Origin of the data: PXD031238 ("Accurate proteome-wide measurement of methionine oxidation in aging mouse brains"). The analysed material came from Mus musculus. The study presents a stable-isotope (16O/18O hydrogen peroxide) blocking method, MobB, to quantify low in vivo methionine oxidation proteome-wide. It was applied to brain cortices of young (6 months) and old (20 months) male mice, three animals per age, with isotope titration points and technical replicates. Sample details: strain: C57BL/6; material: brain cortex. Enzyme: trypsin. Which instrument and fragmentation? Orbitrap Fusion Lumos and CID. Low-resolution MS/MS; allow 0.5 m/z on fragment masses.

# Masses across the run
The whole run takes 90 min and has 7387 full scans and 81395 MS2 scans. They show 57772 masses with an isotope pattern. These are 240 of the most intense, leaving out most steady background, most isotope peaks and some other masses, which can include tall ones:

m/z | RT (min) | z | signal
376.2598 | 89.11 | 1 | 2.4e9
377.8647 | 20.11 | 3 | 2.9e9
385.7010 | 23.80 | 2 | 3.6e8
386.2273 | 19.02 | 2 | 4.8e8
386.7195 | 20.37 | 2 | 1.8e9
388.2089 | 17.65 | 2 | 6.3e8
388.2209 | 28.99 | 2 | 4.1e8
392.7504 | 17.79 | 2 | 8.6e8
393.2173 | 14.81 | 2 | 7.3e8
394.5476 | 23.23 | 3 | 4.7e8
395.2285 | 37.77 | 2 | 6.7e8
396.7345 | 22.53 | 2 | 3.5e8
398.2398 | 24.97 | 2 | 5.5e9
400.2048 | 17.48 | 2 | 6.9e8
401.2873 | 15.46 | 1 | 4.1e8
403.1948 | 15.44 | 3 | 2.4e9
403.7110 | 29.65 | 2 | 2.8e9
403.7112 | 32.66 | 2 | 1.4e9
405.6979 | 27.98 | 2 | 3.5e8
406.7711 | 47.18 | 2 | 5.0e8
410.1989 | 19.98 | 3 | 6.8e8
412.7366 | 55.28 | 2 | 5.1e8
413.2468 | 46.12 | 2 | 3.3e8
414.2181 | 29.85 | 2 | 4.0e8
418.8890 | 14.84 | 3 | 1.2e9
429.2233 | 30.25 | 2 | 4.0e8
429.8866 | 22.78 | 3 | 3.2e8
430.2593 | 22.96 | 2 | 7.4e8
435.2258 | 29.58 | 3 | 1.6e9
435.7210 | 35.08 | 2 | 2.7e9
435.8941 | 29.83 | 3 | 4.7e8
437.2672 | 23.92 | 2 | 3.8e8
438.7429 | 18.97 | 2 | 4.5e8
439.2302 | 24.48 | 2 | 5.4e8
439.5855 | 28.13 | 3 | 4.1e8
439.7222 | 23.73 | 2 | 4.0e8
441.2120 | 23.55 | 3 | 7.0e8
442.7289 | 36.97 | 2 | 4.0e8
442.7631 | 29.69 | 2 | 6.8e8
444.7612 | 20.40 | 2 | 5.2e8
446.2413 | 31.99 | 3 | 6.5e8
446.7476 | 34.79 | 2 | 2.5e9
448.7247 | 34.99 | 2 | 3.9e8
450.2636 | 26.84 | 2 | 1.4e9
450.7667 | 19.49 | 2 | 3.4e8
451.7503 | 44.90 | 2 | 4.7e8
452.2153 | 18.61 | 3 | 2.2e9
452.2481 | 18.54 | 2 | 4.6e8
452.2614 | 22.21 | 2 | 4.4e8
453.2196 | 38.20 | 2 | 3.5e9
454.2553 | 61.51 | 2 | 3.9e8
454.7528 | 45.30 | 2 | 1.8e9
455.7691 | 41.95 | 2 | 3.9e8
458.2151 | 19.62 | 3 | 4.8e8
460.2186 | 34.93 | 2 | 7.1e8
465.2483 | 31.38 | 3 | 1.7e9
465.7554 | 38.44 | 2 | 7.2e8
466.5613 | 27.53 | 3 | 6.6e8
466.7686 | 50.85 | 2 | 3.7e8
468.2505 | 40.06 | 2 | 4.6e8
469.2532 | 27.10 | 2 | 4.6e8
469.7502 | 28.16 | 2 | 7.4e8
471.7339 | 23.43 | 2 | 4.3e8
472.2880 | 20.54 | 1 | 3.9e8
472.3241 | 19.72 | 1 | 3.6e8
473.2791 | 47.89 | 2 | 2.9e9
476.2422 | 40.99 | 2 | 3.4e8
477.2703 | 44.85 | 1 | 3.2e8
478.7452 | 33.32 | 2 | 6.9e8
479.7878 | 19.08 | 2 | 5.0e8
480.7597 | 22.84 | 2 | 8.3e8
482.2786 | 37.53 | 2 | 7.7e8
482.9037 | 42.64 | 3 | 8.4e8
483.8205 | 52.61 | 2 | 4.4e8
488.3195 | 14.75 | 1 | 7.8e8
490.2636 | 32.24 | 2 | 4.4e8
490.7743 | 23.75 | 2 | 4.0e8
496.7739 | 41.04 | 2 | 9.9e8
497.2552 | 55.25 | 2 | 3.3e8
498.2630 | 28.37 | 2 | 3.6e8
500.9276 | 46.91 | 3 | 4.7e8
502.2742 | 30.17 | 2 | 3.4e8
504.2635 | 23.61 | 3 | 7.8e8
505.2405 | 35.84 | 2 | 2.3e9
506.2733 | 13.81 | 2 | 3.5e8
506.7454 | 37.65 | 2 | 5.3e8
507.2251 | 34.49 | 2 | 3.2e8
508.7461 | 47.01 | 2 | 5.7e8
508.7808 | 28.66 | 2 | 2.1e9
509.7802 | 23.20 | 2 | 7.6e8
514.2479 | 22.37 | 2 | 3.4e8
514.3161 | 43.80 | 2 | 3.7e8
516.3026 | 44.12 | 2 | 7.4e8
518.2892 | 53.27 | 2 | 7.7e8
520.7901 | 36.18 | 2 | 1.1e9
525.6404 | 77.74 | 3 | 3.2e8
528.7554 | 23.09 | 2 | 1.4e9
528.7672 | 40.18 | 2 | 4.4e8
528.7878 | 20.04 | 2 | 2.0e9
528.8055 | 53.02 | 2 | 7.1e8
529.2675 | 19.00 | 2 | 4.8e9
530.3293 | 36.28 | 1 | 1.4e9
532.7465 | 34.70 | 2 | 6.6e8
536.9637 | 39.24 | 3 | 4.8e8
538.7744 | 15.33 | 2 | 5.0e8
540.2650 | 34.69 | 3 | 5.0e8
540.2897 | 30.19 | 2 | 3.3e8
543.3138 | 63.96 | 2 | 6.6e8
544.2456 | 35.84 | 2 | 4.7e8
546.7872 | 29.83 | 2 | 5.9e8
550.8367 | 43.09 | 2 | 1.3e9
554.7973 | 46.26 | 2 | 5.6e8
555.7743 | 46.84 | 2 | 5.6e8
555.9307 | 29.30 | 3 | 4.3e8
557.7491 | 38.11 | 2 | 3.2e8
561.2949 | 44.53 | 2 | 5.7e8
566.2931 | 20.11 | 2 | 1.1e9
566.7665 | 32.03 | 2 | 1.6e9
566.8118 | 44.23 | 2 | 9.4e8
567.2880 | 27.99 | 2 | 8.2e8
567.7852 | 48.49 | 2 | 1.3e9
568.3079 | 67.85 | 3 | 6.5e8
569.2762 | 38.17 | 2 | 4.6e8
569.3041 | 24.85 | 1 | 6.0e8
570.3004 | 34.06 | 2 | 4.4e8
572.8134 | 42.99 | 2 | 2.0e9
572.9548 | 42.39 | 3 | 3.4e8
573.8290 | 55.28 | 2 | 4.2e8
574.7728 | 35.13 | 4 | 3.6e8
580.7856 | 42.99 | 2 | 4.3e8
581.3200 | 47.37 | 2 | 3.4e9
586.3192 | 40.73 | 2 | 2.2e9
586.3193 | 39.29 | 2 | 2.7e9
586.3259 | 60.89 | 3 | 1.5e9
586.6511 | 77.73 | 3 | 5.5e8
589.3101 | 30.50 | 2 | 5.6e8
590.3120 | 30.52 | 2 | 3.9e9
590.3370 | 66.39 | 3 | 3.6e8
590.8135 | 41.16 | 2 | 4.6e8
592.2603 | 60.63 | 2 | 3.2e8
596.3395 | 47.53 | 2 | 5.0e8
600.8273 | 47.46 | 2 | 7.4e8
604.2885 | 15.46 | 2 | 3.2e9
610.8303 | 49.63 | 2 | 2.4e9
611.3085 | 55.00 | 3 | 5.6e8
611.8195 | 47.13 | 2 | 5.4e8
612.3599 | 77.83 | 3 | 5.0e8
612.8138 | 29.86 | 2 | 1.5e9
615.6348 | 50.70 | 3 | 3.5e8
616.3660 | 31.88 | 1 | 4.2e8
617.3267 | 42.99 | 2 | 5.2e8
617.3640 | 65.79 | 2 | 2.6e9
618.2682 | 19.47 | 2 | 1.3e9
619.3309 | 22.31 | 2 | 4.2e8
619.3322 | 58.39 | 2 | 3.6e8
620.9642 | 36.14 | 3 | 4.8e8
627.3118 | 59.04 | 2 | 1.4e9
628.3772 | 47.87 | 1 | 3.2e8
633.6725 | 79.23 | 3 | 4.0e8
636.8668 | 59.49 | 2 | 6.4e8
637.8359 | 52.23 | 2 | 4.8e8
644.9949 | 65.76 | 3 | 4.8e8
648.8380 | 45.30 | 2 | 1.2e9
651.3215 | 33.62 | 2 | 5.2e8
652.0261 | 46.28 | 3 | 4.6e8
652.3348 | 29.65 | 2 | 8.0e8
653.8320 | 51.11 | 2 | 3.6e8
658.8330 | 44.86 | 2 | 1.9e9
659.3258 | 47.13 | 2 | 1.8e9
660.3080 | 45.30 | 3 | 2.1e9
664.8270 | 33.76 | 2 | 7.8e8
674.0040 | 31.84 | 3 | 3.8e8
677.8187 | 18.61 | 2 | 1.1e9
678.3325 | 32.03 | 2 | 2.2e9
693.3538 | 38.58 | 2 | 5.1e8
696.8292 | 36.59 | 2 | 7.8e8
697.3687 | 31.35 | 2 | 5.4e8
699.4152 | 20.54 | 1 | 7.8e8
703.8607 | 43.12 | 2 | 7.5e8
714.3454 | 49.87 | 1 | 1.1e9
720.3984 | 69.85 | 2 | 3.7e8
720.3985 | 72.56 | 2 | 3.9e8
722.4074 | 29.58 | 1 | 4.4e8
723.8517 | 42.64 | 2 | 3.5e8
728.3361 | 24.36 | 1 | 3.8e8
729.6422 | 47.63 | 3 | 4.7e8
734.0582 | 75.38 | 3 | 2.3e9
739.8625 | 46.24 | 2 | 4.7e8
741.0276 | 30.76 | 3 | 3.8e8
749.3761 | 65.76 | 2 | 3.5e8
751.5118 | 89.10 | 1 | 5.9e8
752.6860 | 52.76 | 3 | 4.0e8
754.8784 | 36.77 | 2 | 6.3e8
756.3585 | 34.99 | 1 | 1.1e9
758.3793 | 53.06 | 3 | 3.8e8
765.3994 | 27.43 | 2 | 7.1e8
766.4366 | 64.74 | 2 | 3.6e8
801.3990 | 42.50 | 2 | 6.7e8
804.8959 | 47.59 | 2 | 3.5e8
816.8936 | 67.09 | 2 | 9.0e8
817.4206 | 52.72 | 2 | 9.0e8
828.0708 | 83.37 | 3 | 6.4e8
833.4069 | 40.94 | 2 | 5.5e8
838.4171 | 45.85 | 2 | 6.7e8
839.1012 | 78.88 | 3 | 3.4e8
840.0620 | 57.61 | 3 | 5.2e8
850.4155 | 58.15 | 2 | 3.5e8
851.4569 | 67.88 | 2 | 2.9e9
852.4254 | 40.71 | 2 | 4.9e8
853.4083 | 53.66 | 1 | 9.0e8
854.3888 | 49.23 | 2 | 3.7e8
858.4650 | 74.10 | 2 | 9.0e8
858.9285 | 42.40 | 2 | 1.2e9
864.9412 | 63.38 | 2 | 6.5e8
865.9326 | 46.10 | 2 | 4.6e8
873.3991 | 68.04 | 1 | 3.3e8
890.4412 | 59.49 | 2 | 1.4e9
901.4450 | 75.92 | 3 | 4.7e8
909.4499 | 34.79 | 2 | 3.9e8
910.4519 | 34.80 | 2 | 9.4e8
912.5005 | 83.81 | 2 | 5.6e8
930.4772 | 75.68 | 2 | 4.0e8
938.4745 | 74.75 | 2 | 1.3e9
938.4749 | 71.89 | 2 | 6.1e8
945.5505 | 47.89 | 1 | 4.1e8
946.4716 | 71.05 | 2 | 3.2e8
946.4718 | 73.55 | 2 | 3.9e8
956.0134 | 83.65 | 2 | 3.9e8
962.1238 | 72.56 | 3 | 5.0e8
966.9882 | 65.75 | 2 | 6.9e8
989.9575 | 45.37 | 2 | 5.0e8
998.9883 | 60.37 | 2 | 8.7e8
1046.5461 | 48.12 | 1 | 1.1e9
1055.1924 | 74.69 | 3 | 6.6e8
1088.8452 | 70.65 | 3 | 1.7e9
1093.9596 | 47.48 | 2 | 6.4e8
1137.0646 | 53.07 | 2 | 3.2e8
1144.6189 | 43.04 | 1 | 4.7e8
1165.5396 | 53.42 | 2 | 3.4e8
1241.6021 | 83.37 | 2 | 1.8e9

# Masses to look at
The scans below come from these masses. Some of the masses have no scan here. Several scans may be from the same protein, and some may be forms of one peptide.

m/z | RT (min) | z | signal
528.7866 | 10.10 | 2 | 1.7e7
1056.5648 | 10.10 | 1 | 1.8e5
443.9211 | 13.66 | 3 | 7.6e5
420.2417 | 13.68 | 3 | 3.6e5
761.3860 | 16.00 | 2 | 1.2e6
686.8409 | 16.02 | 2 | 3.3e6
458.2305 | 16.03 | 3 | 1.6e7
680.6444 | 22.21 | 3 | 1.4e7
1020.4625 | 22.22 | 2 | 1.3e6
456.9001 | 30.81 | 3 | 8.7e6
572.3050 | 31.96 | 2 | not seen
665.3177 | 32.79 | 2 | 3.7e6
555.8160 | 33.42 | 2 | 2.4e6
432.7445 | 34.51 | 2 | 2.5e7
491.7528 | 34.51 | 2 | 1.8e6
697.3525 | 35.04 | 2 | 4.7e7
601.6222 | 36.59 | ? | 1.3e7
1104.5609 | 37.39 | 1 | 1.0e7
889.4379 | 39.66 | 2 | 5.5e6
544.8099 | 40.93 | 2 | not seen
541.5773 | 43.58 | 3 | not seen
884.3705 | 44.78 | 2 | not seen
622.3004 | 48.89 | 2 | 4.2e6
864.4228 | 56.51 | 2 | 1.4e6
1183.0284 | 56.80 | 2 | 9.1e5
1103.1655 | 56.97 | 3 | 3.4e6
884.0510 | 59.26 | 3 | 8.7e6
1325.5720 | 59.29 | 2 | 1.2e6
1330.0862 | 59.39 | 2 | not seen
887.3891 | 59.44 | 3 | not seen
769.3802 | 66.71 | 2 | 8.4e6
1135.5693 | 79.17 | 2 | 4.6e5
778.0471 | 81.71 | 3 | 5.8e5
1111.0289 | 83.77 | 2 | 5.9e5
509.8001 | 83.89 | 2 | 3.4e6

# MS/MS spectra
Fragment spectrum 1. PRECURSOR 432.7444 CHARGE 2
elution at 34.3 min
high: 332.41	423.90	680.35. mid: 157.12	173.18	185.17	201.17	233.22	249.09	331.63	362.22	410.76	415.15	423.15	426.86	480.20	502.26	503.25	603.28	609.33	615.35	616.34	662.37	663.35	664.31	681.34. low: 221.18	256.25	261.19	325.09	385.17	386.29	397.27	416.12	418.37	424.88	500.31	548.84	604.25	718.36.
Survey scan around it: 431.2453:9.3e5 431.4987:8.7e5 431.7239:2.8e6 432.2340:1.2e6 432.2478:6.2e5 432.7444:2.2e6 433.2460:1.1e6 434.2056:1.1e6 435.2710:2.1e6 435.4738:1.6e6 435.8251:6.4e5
Candidates, best first:
- ALAEGYLK (99%)
Annotation: y6 = 680.35, parent-H2O²⁺ = 423.90, b2 = 185.17, a2 = 157.12, y6 isotope = 681.34, y6-NH3 = 663.35, y5 = 609.33, y6-NH3 isotope = 664.31, y3 = 423.15, y4 = 480.20, y6-H2O = 662.37, b3 = 256.25, y7²⁺ = 397.27, b4 = 385.17, b7 = 718.36

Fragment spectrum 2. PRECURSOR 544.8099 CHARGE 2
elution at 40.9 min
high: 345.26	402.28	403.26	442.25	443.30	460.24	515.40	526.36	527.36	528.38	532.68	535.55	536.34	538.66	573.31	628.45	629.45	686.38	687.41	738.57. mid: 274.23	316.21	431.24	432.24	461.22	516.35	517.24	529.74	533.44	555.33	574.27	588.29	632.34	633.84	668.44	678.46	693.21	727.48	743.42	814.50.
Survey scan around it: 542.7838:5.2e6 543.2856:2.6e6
Candidates, best first:
- M(ox)ALALLDAVR (90%)
- SGDTVLIGAVR at M+1 (5%)
More than one peptide fits the precursor and some of the fragments.
Annotation for the leading candidate: parent-H2O²⁺ = 535.55, y6 = 686.38, y4 = 460.24, y5 = 573.31, y4-H2O = 442.25, y3 = 345.26, b4 = 403.26, y4 isotope = 461.22, y5 isotope = 574.27, y6-H2O = 668.44, y2 = 274.23, y5-H2O = 555.33

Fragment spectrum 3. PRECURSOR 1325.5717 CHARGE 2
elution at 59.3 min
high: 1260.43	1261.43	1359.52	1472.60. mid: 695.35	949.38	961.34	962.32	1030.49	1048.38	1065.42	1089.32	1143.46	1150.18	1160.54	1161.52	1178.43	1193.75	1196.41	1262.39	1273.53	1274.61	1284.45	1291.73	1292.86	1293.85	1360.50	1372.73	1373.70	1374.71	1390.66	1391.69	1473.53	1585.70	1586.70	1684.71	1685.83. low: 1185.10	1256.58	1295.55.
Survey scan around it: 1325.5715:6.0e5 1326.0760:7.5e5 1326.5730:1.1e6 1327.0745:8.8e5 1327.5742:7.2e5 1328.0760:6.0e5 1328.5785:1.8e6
Candidates, best first:
- TYSWDNAQVLLVGNKC(triox)DM(ox)EDER (85%)
- none of these (15%)
Annotation: y10 = 1260.43, y10 isotope = 1261.43, y11 = 1359.52, y12 = 1472.60, y20²⁺ = 1193.75, y13 = 1585.70, b12 = 1390.66, y11 isotope = 1360.50, y13 isotope = 1586.70, b12-NH3 = 1373.70, y12 isotope = 1473.53, b12 isotope = 1391.69, b9-NH3 = 1048.38, b11-NH3 = 1274.61, b12-H2O = 1372.73, y19²⁺ = 1150.18, b10-NH3 = 1161.52, b11 = 1291.73, y5 = 695.35, y7 = 961.34, b11-H2O = 1273.53, y8 = 1089.32, b12-NH3 isotope = 1374.71, y14 = 1684.71, b10-H2O = 1160.54, y14 isotope = 1685.83, b8-NH3 = 949.38, y7 isotope = 962.32, b10 = 1178.43, b9 = 1065.42

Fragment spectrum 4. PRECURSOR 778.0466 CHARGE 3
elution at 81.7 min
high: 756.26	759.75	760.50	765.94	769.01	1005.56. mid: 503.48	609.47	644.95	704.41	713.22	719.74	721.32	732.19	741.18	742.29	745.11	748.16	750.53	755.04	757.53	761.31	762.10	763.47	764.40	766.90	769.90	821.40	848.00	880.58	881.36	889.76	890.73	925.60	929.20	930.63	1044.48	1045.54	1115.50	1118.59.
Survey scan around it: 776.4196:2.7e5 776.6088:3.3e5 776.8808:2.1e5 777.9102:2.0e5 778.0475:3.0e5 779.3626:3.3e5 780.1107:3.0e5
Candidates, best first:
- RSDFESVLALVAYYQM(ox)EHR at M+2 (35%)
- none of these (65%)
Annotation: b9 = 1005.56, y17²⁺ = 1044.48, b9²⁺ = 503.48, b12²⁺ = 644.95, b11²⁺ = 609.47, b7 = 821.40, b10 = 1118.59

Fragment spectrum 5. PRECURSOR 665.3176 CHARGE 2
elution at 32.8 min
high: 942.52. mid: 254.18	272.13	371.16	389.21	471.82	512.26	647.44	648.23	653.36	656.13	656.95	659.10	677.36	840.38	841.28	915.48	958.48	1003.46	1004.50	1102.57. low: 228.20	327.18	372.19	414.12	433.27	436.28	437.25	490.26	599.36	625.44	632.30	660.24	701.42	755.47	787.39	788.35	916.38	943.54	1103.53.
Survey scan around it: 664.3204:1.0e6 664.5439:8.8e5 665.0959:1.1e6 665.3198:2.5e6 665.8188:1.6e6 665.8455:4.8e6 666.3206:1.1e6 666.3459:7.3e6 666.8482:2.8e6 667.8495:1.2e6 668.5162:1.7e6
Candidates, best first:
- GEKGETGEPGSPGK (35%)
- ANEVQQFSYSR at M+1 (15%)
- none of these (50%)
More than one peptide fits the precursor and some of the fragments.
Annotation for the leading candidate: b10 = 942.52, y4-NH3 = 371.16, parent-H2O²⁺ = 656.13, b10²⁺ = 471.82, y7-H2O = 653.36, y10 = 958.48, b10 isotope = 943.54

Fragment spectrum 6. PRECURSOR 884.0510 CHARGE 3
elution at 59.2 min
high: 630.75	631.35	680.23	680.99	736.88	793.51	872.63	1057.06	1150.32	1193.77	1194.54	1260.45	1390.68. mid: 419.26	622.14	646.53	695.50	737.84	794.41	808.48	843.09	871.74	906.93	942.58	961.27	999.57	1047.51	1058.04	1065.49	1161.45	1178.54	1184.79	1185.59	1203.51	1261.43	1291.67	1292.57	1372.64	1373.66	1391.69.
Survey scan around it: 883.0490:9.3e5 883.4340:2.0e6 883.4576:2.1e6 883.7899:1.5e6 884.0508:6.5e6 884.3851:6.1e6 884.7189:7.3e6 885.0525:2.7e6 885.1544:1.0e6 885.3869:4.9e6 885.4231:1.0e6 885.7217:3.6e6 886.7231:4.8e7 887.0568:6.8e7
Same neutral mass as scan 3, in a different charge state and at about the same time. Recurring here: that scan's b9, b10, b11, b12, y7, y10, y19²⁺ and y20²⁺.
Candidates, best first:
- TYSWDNAQVLLVGNKC(triox)DM(ox)EDER (85%)
- none of these (15%)
Annotation: y20²⁺ = 1193.77, y10²⁺ = 630.75, y11²⁺ = 680.23, y12²⁺ = 736.88, y13²⁺ = 793.51, y10 = 1260.45, b12 = 1390.68, y19²⁺ = 1150.32, y18²⁺ = 1057.06, b11²⁺ = 646.53, y14²⁺ = 843.09, b10 = 1178.54, y7 = 961.27, y10 isotope = 1261.43, y17²⁺ = 999.57, b11 = 1291.67, b12-NH3 = 1373.66, b9 = 1065.49, b12 isotope = 1391.69, y3 = 419.26, b9-H2O = 1047.51, y9 = 1203.51, y16²⁺ = 942.58, b11 isotope = 1292.57, b10-NH3 = 1161.45, y15²⁺ = 906.93

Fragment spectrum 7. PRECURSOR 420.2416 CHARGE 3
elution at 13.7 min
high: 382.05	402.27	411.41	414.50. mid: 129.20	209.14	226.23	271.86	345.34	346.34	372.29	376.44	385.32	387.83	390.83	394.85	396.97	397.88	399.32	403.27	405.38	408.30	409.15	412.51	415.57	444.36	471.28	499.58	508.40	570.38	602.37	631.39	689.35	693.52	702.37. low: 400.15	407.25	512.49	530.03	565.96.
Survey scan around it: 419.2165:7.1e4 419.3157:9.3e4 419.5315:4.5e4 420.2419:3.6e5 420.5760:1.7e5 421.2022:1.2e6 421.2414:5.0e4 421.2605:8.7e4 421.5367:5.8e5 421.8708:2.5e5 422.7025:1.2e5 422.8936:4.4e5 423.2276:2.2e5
Candidates, best first:
- DKQVVSGQAAKK (99%)
Annotation: parent-H2O³⁺ = 414.50, y11³⁺ = 382.05, y10²⁺ = 508.40, y7 = 689.35, y7²⁺ = 345.34, b4 = 471.28, y9²⁺ = 444.36, y4²⁺ = 209.14, y4-H2O = 399.32, b2-H2O = 226.23, b5 = 570.38, b3 = 372.29, y8²⁺ = 394.85, y6 = 602.37

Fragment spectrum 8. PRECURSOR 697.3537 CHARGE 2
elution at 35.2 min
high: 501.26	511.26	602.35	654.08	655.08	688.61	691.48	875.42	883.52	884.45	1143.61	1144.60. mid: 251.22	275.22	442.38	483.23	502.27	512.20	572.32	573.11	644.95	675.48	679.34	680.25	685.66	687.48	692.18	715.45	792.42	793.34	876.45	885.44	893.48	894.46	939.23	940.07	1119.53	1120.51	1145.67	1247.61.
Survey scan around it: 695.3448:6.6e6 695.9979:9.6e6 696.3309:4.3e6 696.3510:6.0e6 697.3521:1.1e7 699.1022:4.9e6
Candidates, best first:
- SYPYPALTPEQK (99%)
Annotation: y11²⁺ = 654.08, y8 = 883.52, y8 isotope = 884.45, y4 = 501.26, y10 = 1143.61, parent-H2O²⁺ = 688.61, b8-H2O = 875.42, b4 = 511.26, y5 = 602.35, b8 = 893.48, b10 = 1119.53, b6 = 679.34, a4 = 483.23, b8-H2O isotope = 876.45, b7 = 792.42, y10²⁺ = 572.32, b10 isotope = 1120.51, b2 = 251.22, y4 isotope = 502.27, b8 isotope = 894.46, y6 = 715.45, y8²⁺ = 442.38, y2 = 275.22, b11 = 1247.61, b7 isotope = 793.34, b4 isotope = 512.20, y11-H2O²⁺ = 644.95

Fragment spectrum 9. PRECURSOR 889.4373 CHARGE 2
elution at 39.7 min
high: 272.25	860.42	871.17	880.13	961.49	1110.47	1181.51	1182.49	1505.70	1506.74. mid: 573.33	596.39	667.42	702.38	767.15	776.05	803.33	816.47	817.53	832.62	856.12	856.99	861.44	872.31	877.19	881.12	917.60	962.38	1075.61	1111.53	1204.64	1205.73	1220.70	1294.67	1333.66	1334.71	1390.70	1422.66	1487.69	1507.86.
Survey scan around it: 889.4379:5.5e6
Candidates, best first:
- GTLERSAMDIEERNR at M+1 (45%)
- none of these (55%)
Annotation: parent-H2O²⁺ = 880.13, y12 = 1505.70, b3 = 272.25, y12 isotope = 1506.74, y14²⁺ = 860.42, b9 = 961.49, y6 = 816.47, y12-H2O = 1487.69, b9 isotope = 962.38, y10 = 1220.70

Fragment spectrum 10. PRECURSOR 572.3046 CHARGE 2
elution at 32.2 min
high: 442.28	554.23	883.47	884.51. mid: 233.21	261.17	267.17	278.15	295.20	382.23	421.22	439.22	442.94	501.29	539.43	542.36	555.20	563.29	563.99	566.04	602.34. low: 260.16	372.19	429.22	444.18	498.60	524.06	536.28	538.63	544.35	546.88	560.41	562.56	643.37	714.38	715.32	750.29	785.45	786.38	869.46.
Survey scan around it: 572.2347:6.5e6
Against scan 8, this peptide measures about 250.10 Da lighter. The peaks in common include that scan's y4, y5, y8 and y8²⁺. Shifted by that mass: scan 8's b4 to 261.17 (b2 here), b6 to 429.22 (b4 here), b7 to 542.36 (b5 here), b8 to 643.37 (b6 here), b10 to 869.46 (b8 here).
Candidates, best first:
- PYPALTPEQK (99%)
Annotation: y8 = 883.47, y8²⁺ = 442.28, y8 isotope = 884.51, b2 = 261.17, a2 = 233.21, parent-H2O²⁺ = 563.29, y4 = 501.29, y5 = 602.34, b5 = 542.36, b6 = 643.37, y7 = 786.38, b4 = 429.22, b8 = 869.46

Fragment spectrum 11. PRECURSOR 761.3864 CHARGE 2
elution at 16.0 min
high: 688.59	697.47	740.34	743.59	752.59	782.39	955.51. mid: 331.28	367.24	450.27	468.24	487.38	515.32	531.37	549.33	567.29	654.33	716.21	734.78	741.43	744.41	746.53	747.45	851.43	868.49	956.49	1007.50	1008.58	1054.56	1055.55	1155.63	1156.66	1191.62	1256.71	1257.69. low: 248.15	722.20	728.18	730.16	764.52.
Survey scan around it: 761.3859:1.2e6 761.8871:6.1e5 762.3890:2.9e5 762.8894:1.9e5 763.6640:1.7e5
Candidates, best first:
- GAHTTVSQPQPSPSK (99%)
Annotation: parent-H2O²⁺ = 752.59, y7 = 740.34, y9 = 955.51, y13²⁺ = 697.47, b8 = 782.39, b14²⁺ or y13-H2O²⁺ = 688.59, y10 = 1054.56, y11 = 1155.63, b10 = 1007.50, y5 = 515.32, b6-H2O = 549.33, y12 = 1256.71, b6 = 567.29, y9 isotope = 956.49, y7 isotope = 741.43, b12 = 1191.62, b7 = 654.33, y3 = 331.28, y11 isotope = 1156.66, y10 isotope = 1055.55, b5-H2O = 450.27, y12 isotope = 1257.69, b10 isotope = 1008.58, y8 = 868.49, b5 = 468.24, b4 = 367.24, b8-H2O = 764.52, b3-H2O = 248.15

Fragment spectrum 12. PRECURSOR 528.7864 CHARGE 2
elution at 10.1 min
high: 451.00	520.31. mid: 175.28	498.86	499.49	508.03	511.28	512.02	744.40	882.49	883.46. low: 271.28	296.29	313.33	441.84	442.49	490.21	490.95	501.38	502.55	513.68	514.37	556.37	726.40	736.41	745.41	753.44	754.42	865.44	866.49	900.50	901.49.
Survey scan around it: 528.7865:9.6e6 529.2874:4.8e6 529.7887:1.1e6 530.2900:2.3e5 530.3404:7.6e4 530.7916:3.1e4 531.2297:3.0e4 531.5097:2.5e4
Candidates, best first:
- RRPQSQER (95%)
Annotation: y7²⁺ = 451.00, b7 = 882.49, y6 = 744.40, y1 = 175.28, b6 = 753.44, b7-NH3 = 865.44, y7 = 900.50, y6 isotope = 745.41, b2-NH3 = 296.29, b7-NH3 isotope = 866.49, b6 isotope = 754.42, y6-H2O = 726.40, y7 isotope = 901.49

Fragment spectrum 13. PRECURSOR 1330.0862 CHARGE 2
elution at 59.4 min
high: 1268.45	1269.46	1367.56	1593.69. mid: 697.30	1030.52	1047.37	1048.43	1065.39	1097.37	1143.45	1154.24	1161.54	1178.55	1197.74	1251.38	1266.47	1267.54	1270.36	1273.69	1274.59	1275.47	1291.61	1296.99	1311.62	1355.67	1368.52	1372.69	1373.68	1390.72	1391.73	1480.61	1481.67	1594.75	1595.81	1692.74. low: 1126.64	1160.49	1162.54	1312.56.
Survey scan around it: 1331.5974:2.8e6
Against scan 6, this peptide measures about 9.03 Da heavier. Shared peaks include that scan's b9, b10, b11 and b12.
Candidates, best first:
- TYSWDNAQVLLVGNKC(cam)DM(ox)EDER (90%)
Annotation: b12-NH3 = 1373.68, y12 = 1481.67, b12 = 1390.72, b12 isotope = 1391.73, y11 = 1368.52, y13 = 1594.75, b12-H2O = 1372.69, b11-NH3 = 1274.59, b10-NH3 = 1161.54, b11-H2O = 1273.69, b11 = 1291.61, b9-NH3 = 1048.43, b9-H2O = 1047.37, y10-H2O = 1251.38, b11-NH3 isotope = 1275.47, b9 = 1065.39, b10 = 1178.55, y13 isotope = 1595.81, b10-NH3 isotope = 1162.54, b10-H2O = 1160.49

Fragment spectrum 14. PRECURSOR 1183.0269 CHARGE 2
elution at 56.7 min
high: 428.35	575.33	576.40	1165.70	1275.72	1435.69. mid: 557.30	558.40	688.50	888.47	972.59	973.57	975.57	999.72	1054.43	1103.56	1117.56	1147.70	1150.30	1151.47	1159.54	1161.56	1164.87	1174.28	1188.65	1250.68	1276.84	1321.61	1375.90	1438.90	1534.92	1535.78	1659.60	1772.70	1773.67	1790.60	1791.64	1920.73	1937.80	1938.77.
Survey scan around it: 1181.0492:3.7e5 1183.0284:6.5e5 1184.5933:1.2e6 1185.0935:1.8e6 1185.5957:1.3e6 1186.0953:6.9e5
Candidates, best first:
- ESTDGSM(ox)NSYSSEGNLIFPGVR at M+2 (80%)
- ESTDGSM(ox)N(deam)SYSSEGNLIFPGVR at M+1 (5%)
The extra dalton could be deamidation or an isotope peak.
Annotation for the leading candidate: y5 = 575.33, y4 = 428.35, y12 = 1275.72, y5 isotope = 576.40, y9 = 972.59, y12 isotope = 1276.84, y6 = 688.50, y13 = 1438.90, y5-H2O = 557.30, y9 isotope = 973.57, y21²⁺ = 1117.56, y11 = 1188.65

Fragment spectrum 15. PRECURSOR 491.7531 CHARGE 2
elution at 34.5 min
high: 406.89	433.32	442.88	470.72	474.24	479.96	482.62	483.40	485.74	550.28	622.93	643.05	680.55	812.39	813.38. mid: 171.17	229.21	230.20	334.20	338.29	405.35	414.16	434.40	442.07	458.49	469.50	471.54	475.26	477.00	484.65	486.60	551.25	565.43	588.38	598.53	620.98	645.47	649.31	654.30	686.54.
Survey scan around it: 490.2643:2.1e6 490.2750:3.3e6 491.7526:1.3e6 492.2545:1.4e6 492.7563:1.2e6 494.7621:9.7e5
Candidates, best first:
- VAYVPDYR (99%)
Annotation: y4 = 550.28, parent-H2O²⁺ = 482.62, y6 = 812.39, b4 = 433.32, y6²⁺ = 406.89, y6 isotope = 813.38, b3 = 334.20, y5 = 649.31, y4 isotope = 551.25, y2 = 338.29, b6 = 645.47, b4 isotope = 434.40, b2 = 171.17

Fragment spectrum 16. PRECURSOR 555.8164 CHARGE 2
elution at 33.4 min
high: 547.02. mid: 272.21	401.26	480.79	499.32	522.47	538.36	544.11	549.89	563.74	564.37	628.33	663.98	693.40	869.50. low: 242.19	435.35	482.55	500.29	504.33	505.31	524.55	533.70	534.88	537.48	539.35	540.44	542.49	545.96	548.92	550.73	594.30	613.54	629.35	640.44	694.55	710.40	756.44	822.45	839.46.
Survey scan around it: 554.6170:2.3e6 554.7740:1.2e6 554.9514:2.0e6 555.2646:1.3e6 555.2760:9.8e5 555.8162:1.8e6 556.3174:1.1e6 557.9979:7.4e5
Candidates, best first:
- QILQQVEPR (99%)
Annotation: parent-H2O²⁺ = 547.02, y2 = 272.21, y3 = 401.26, b6-NH3 = 693.40, y5 = 628.33, y7 = 869.50, b7 = 839.46, b7-NH3 = 822.45, b6 = 710.40, y7²⁺ = 435.35, y6 = 756.44, b2 = 242.19, y5 isotope = 629.35, b6-NH3 isotope = 694.55, b5-NH3 = 594.30

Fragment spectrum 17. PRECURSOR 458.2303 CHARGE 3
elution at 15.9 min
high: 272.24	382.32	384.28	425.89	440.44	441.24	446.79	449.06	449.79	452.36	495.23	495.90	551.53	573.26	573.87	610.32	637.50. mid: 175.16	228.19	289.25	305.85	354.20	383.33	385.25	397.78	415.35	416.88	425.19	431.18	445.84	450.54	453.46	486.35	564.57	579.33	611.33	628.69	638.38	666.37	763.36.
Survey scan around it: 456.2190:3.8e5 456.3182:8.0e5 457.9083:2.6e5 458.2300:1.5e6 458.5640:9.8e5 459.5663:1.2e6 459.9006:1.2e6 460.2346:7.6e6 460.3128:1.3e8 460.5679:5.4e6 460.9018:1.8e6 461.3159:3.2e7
Candidates, best first:
- VQRPEPSC(triox)RPR (85%)
- none of these (15%)
Annotation: y9²⁺ = 573.26, y6²⁺ = 382.32, parent-H2O³⁺ = 452.36, y8²⁺ = 495.23, y10²⁺ = 637.50, y7²⁺ = 446.79, b5 = 610.32, b3 = 384.28, b9²⁺ = 551.53, y2 = 272.24, b5 isotope = 611.33, b2 = 228.19, y6 = 763.36, b3 isotope = 385.25, b7²⁺ = 397.78, b5²⁺ = 305.85, y5 = 666.37, y1 = 175.16, y4 = 579.33, b6²⁺ = 354.20, y8-H2O²⁺ = 486.35

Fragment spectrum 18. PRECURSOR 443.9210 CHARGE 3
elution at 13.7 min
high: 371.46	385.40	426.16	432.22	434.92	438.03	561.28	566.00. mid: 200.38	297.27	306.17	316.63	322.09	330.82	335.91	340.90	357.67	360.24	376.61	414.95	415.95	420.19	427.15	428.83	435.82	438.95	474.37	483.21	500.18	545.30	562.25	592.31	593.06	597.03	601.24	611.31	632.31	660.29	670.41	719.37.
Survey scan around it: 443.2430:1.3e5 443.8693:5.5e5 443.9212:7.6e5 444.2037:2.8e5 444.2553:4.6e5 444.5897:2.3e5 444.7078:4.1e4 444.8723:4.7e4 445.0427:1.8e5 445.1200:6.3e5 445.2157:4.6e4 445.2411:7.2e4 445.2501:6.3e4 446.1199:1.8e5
Candidates, best first:
- AKDKQVVSGQAAK (90%)
Annotation: parent-H2O³⁺ = 438.03, y6 = 561.28, b7²⁺ = 385.40, y11²⁺ = 566.00, y6 isotope = 562.25, y7 = 660.29, y5 = 474.37, b6 = 670.41, b6²⁺ = 335.91, b8²⁺ = 428.83, b12²⁺ = 592.31, b3-H2O = 297.27, y7²⁺ = 330.82

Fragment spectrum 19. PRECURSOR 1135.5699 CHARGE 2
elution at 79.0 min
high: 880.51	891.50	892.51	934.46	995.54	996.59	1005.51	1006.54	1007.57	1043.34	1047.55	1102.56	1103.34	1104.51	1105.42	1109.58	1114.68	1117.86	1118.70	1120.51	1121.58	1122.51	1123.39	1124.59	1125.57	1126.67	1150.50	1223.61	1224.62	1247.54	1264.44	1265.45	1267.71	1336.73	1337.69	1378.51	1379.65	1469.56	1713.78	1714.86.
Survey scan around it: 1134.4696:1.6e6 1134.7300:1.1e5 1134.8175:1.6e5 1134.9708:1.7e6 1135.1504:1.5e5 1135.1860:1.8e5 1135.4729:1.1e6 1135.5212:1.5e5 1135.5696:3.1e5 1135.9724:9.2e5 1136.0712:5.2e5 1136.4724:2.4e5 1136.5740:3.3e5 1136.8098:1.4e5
Candidates, best first:
- AEGISVEM(ox)VIVEDDSAFTVLK at M+2 (90%)
Annotation: y10 = 1124.59, y11 = 1223.61, y12 = 1336.73, y11 isotope = 1224.62, y9 = 995.54, y12 isotope = 1337.69, y8 = 880.51

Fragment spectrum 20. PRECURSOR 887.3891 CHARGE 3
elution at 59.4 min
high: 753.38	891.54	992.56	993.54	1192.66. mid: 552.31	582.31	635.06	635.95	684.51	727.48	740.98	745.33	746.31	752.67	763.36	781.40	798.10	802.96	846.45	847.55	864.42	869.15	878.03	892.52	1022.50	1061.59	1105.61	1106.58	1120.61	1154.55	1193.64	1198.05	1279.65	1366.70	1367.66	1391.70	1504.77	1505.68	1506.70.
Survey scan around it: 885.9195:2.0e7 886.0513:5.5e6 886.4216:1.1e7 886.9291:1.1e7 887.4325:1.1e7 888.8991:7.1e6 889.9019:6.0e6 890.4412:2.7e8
Candidates, best first:
- TYSWDN(deam)AQVLLVGNKC(cam)DM(ox)EDER (30%)
- TYSWDNAQVLLVGNKC(cam)DM(ox)EDER at M+1 (25%)
- TYSWDNAQ(deam)VLLVGNKC(cam)DM(ox)EDER (10%)
- none of these (35%)
Annotation for the leading candidate: y13²⁺ = 798.10, b12 = 1391.70

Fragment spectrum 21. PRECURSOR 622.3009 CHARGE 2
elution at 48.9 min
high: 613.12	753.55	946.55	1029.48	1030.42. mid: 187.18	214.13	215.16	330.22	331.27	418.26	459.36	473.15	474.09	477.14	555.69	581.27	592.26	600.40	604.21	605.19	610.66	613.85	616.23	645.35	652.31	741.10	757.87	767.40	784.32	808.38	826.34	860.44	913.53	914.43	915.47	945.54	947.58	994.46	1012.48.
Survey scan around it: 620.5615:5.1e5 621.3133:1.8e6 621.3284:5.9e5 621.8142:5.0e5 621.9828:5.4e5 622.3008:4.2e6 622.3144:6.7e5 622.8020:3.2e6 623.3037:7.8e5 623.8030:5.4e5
Candidates, best first:
- TIDFDAYSVGR (99%)
Annotation: y9 = 1029.48, y9 isotope = 1030.42, parent-H2O²⁺ = 613.12, y4 = 418.26, y8 = 914.43, y7 = 767.40, y5 = 581.27, b7-H2O = 808.38, b2 = 215.16, y2-H2O = 214.13, a2 = 187.18, b7 = 826.34, y6 = 652.31, y3 = 331.27, b3 = 330.22, b4-H2O = 459.36, b5 = 592.26, b8 = 913.53, y8 isotope = 915.47, b4 = 477.14, b6-H2O = 645.35, b9-H2O = 994.46

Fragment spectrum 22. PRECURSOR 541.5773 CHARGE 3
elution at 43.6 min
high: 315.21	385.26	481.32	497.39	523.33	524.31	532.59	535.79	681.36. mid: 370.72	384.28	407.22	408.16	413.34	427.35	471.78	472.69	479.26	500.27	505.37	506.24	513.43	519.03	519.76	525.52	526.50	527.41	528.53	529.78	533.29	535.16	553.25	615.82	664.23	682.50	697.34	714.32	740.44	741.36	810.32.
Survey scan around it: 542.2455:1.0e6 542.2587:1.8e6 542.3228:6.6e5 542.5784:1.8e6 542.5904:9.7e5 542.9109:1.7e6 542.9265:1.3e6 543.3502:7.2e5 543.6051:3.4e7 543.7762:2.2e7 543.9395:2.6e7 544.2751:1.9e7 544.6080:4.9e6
Candidates, best first:
- YGGM(ox)FAAVEGAYENK (90%)
Annotation: y6 = 681.36, b9²⁺ = 471.78, b10²⁺ = 500.27, b8²⁺ or b4-H2O = 407.22, y7 = 810.32, y4 = 553.25, b7 = 714.32, y6 isotope = 682.50

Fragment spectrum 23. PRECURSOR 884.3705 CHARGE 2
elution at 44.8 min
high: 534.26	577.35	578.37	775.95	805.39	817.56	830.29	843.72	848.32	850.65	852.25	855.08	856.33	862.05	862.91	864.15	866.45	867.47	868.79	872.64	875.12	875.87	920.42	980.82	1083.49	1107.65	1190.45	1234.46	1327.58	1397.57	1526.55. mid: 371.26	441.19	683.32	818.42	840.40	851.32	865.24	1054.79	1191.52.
Candidates, best first:
- IQEYC(triox)YDNIHFM(ox)K (90%)
Annotation: parent-H2O²⁺ = 875.12, y7 = 920.42, y4 = 578.37, b9 = 1190.45, y9 = 1234.46, b6 = 848.32, y8 = 1083.49, y6 = 805.39, y11 = 1526.55, b6-H2O = 830.29, b4 = 534.26, y10 = 1397.57, b10 = 1327.58, b9 isotope = 1191.52, y3 = 441.19, b3 = 371.26

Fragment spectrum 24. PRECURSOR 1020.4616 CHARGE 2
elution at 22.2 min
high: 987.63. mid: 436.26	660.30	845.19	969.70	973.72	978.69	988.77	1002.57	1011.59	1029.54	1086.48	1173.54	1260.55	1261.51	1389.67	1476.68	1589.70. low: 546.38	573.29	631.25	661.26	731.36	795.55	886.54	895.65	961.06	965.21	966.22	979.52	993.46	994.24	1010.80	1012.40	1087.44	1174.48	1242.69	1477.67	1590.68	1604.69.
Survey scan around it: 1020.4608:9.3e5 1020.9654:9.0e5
Candidates, best first:
- M(ox)TTVLSESSGPSNASHSSSR at M+2 (99%)
Annotation: y13 = 1260.55, y15 = 1476.68, y11 = 1086.48, y10 = 1029.54, y12 = 1173.54, y6 = 660.30, y14 = 1389.67, y16 = 1589.70, y13 isotope = 1261.51, y4 = 436.26, y15 isotope = 1477.67, y5 = 573.29, y18²⁺ = 895.65, y11 isotope = 1087.44, y7 = 731.36, y12 isotope = 1174.48, y16²⁺ = 795.55, y16 isotope = 1590.68, y18-H2O²⁺ = 886.54, y6 isotope = 661.26

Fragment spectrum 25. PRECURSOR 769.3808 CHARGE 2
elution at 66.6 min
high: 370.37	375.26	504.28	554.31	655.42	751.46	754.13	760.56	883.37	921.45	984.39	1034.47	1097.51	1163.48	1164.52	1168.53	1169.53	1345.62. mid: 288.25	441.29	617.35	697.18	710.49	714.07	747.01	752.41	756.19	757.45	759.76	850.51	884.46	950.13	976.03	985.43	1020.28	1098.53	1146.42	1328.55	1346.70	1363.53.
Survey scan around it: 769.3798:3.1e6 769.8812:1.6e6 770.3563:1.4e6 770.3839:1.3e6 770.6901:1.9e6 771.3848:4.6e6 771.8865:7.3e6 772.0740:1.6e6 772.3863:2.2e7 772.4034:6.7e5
Candidates, best first:
- QLQALTC(triox)DLESLR (90%)
Annotation: y10 = 1168.53, b10 = 1163.48, parent-H2O²⁺ = 760.56, y7 = 883.37, y3 = 375.26, y8 = 984.39, b6 = 655.42, y4 = 504.28, y9 = 1097.51, b12-H2O = 1345.62, b3 = 370.37, b9 = 1034.47, b5 = 554.31, b10 isotope = 1164.52, y10 isotope = 1169.53, b8 = 921.45, y7 isotope = 884.46, b12 = 1363.53, b4 = 441.29, b12-H2O isotope = 1346.70, y8 isotope = 985.43, y5 = 617.35, y9 isotope = 1098.53, b10-NH3 = 1146.42, y2 = 288.25

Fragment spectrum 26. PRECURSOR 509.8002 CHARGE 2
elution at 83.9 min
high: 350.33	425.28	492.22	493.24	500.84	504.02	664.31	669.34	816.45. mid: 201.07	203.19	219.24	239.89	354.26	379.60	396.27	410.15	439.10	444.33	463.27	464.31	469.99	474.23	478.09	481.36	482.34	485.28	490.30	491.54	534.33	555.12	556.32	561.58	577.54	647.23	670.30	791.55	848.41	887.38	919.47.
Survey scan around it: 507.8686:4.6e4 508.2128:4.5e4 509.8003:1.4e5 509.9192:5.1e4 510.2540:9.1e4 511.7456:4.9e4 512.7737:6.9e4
Candidates, best first:
- GAVGSLALFAL (99%)
Annotation: parent-H2O²⁺ = 500.84, y3 = 350.33, b8 = 669.34, b9 = 816.45, y5 = 534.33, y2 = 203.19, y4 = 463.27, y6 = 647.23, b7 = 556.32, b10 = 887.38, y8 = 791.55, b5-H2O = 354.26, b6 = 485.28, b8 isotope = 670.30

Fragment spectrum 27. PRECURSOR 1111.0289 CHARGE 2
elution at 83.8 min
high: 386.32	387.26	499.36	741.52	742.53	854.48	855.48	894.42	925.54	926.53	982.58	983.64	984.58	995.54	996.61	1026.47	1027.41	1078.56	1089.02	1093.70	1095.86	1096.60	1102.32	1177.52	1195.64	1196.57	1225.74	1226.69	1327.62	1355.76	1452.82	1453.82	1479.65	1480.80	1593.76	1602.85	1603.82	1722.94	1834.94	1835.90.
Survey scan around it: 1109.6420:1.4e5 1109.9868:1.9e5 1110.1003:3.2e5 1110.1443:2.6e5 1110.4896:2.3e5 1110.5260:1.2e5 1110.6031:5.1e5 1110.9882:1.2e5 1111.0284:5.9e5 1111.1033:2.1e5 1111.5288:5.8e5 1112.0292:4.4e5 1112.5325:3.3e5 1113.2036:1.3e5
Candidates, best first:
- HNVDDSLLTTVGSLLEDETY (90%)
Annotation: y9 = 1026.47, b11 = 1195.64, parent-H2O²⁺ = 1102.32, b10 = 1096.60, b8 = 894.42, y11 = 1226.69, y9 isotope = 1027.41, b9 = 995.54, y12 = 1327.62, b10-H2O = 1078.56, b11 isotope = 1196.57, b14 = 1452.82, b14 isotope = 1453.82

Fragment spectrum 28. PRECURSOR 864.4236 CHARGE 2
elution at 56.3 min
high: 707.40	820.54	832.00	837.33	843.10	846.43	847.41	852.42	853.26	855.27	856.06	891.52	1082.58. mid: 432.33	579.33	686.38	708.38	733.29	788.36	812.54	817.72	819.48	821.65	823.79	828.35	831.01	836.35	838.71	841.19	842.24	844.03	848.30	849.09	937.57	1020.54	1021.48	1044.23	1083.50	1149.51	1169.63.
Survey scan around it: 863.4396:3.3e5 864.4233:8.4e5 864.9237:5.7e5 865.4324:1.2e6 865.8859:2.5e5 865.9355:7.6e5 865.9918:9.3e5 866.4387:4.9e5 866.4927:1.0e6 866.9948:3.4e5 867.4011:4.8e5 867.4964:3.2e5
Candidates, best first:
- LDDSQM(ox)EALQFALTK at M+2 (90%)
Annotation: parent-NH3²⁺ = 855.27, y7 = 820.54, y6 = 707.40, y8 = 891.52, y9 = 1020.54, y5 = 579.33, y7 isotope = 821.65, y9 isotope = 1021.48, y4 = 432.33

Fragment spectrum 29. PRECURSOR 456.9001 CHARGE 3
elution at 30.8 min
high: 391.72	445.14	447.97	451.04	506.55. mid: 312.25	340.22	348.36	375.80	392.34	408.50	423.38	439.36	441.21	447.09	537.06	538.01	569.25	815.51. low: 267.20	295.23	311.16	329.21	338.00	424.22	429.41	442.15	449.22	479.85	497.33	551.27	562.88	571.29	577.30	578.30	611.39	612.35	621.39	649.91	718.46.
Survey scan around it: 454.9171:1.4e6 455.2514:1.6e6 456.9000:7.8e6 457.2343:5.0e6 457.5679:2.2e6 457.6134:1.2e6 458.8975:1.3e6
Candidates, best first: unidentified

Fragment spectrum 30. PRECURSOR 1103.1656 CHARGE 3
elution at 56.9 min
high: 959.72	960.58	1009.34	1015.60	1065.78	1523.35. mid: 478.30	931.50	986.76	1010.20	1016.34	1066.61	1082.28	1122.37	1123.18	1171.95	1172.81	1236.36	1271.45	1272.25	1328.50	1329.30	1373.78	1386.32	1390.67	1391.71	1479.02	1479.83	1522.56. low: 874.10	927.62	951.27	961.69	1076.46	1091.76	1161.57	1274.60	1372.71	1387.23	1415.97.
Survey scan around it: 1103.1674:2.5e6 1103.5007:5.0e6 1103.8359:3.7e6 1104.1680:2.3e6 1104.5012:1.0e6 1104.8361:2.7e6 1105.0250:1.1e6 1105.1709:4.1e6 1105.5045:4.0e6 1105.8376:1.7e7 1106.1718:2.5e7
Candidates, best first:
- TYSWDNAQVLLVGNKC(triox)DM(ox)EDERVVSSER (35%)
- none of these (65%)
Annotation: y16²⁺ = 959.72, y17²⁺ = 1009.34, y18²⁺ = 1065.78, y26³⁺ = 1015.60, y19²⁺ = 1122.37, y26²⁺ = 1522.56, y20²⁺ = 1171.95, y23²⁺ = 1328.50, b12-NH3 = 1373.78, y25²⁺ = 1479.02, y22²⁺ = 1271.45, b12 = 1390.67, b12 isotope = 1391.71, y4 = 478.30, b12-H2O = 1372.71, y9 = 1076.46, y14²⁺ = 874.10, b10-NH3 = 1161.57, b11-NH3 = 1274.60, b24²⁺ = 1415.97

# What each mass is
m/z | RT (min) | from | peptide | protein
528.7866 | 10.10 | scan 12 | RRPQSQER | Map6
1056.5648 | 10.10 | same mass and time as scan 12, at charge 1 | RRPQSQER | Map6
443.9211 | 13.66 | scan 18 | AKDKQVVSGQAAK | Map6
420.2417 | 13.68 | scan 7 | DKQVVSGQAAKK | Map6
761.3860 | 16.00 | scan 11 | GAHTTVSQPQPSPSK | Nckipsd
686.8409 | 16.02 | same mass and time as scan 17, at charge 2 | VQRPEPSC(triox)RPR | Map6
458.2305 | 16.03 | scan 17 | VQRPEPSC(triox)RPR | Map6
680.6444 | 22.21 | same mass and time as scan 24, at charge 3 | M(ox)TTVLSESSGPSNASHSSSR at M+2 | C2cd2l
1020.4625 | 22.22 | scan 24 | M(ox)TTVLSESSGPSNASHSSSR at M+2 | C2cd2l
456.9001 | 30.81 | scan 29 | not assigned | -
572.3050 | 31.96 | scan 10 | PYPALTPEQK | Aldoa
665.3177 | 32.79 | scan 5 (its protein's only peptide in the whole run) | GEKGETGEPGSPGK (only a guess) | Col28a1, if the peptide is right (rests on one peptide)
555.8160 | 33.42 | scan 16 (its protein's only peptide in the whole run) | QILQQVEPR | Znfx1 (rests on one peptide)
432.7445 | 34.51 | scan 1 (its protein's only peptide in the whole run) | ALAEGYLK | Slco1c1 (rests on one peptide)
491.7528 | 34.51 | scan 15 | VAYVPDYR | Ndufb11
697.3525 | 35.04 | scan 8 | SYPYPALTPEQK | a variant or close relative of Aldoa
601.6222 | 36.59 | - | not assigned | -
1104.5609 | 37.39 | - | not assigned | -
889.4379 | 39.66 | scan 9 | GTLERSAMDIEERNR at M+1 (only a guess) | Rims2, if the peptide is right
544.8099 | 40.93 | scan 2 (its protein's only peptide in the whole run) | M(ox)ALALLDAVR | Npr1 (rests on one peptide)
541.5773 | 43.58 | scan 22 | YGGM(ox)FAAVEGAYENK | Crmp1
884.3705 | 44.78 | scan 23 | IQEYC(triox)YDNIHFM(ox)K | Bzw1
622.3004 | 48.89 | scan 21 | TIDFDAYSVGR | Crmp1
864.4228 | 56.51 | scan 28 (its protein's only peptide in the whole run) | LDDSQM(ox)EALQFALTK at M+2 | Znfx1 (rests on one peptide)
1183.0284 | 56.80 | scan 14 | ESTDGSM(ox)NSYSSEGNLIFPGVR at M+2 (uncertain) | Rims2
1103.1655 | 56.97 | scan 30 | TYSWDNAQVLLVGNKC(triox)DM(ox)EDERVVSSER (only a guess) | Rab3a, if the peptide is right
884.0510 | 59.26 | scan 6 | TYSWDNAQVLLVGNKC(triox)DM(ox)EDER | Rab3a
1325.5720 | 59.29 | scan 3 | TYSWDNAQVLLVGNKC(triox)DM(ox)EDER | Rab3a
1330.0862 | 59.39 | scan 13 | TYSWDNAQVLLVGNKC(cam)DM(ox)EDER | Rab3a
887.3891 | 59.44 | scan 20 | TYSWDN(deam)AQVLLVGNKC(cam)DM(ox)EDER (only a guess) | Rab3a, if the peptide is right
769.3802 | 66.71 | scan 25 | QLQALTC(triox)DLESLR | Gfap
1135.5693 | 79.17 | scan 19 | AEGISVEM(ox)VIVEDDSAFTVLK at M+2 | Tkfc
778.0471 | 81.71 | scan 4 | RSDFESVLALVAYYQM(ox)EHR at M+2 (only a guess) | Nckipsd, if the peptide is right
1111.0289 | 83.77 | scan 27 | HNVDDSLLTTVGSLLEDETY | Ptprs
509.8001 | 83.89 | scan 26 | GAVGSLALFAL | Mgst3

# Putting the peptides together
- Scans 7, 12, 17 and 18: 4 peptides of Microtubule-associated protein 6 (Map6, Q7TSJ2). These scans cover residues 128-138, 194-201 and 526-539 of its 906 residues.
- Scans 8 and 10: 2 peptides of Fructose-bisphosphate aldolase A (Aldoa, P05064) or of its close relatives.
- Scans 16 and 28: 2 peptides of NFX1-type zinc finger-containing protein 1 (Znfx1, Q8R151). These scans cover residues 591-605 and 986-994 of its 1909 residues.
- Scans 21 and 22: 2 peptides of Dihydropyrimidinase-related protein 1 (Crmp1, Q6P1J1). These scans cover residues 32-57 of its 686 residues.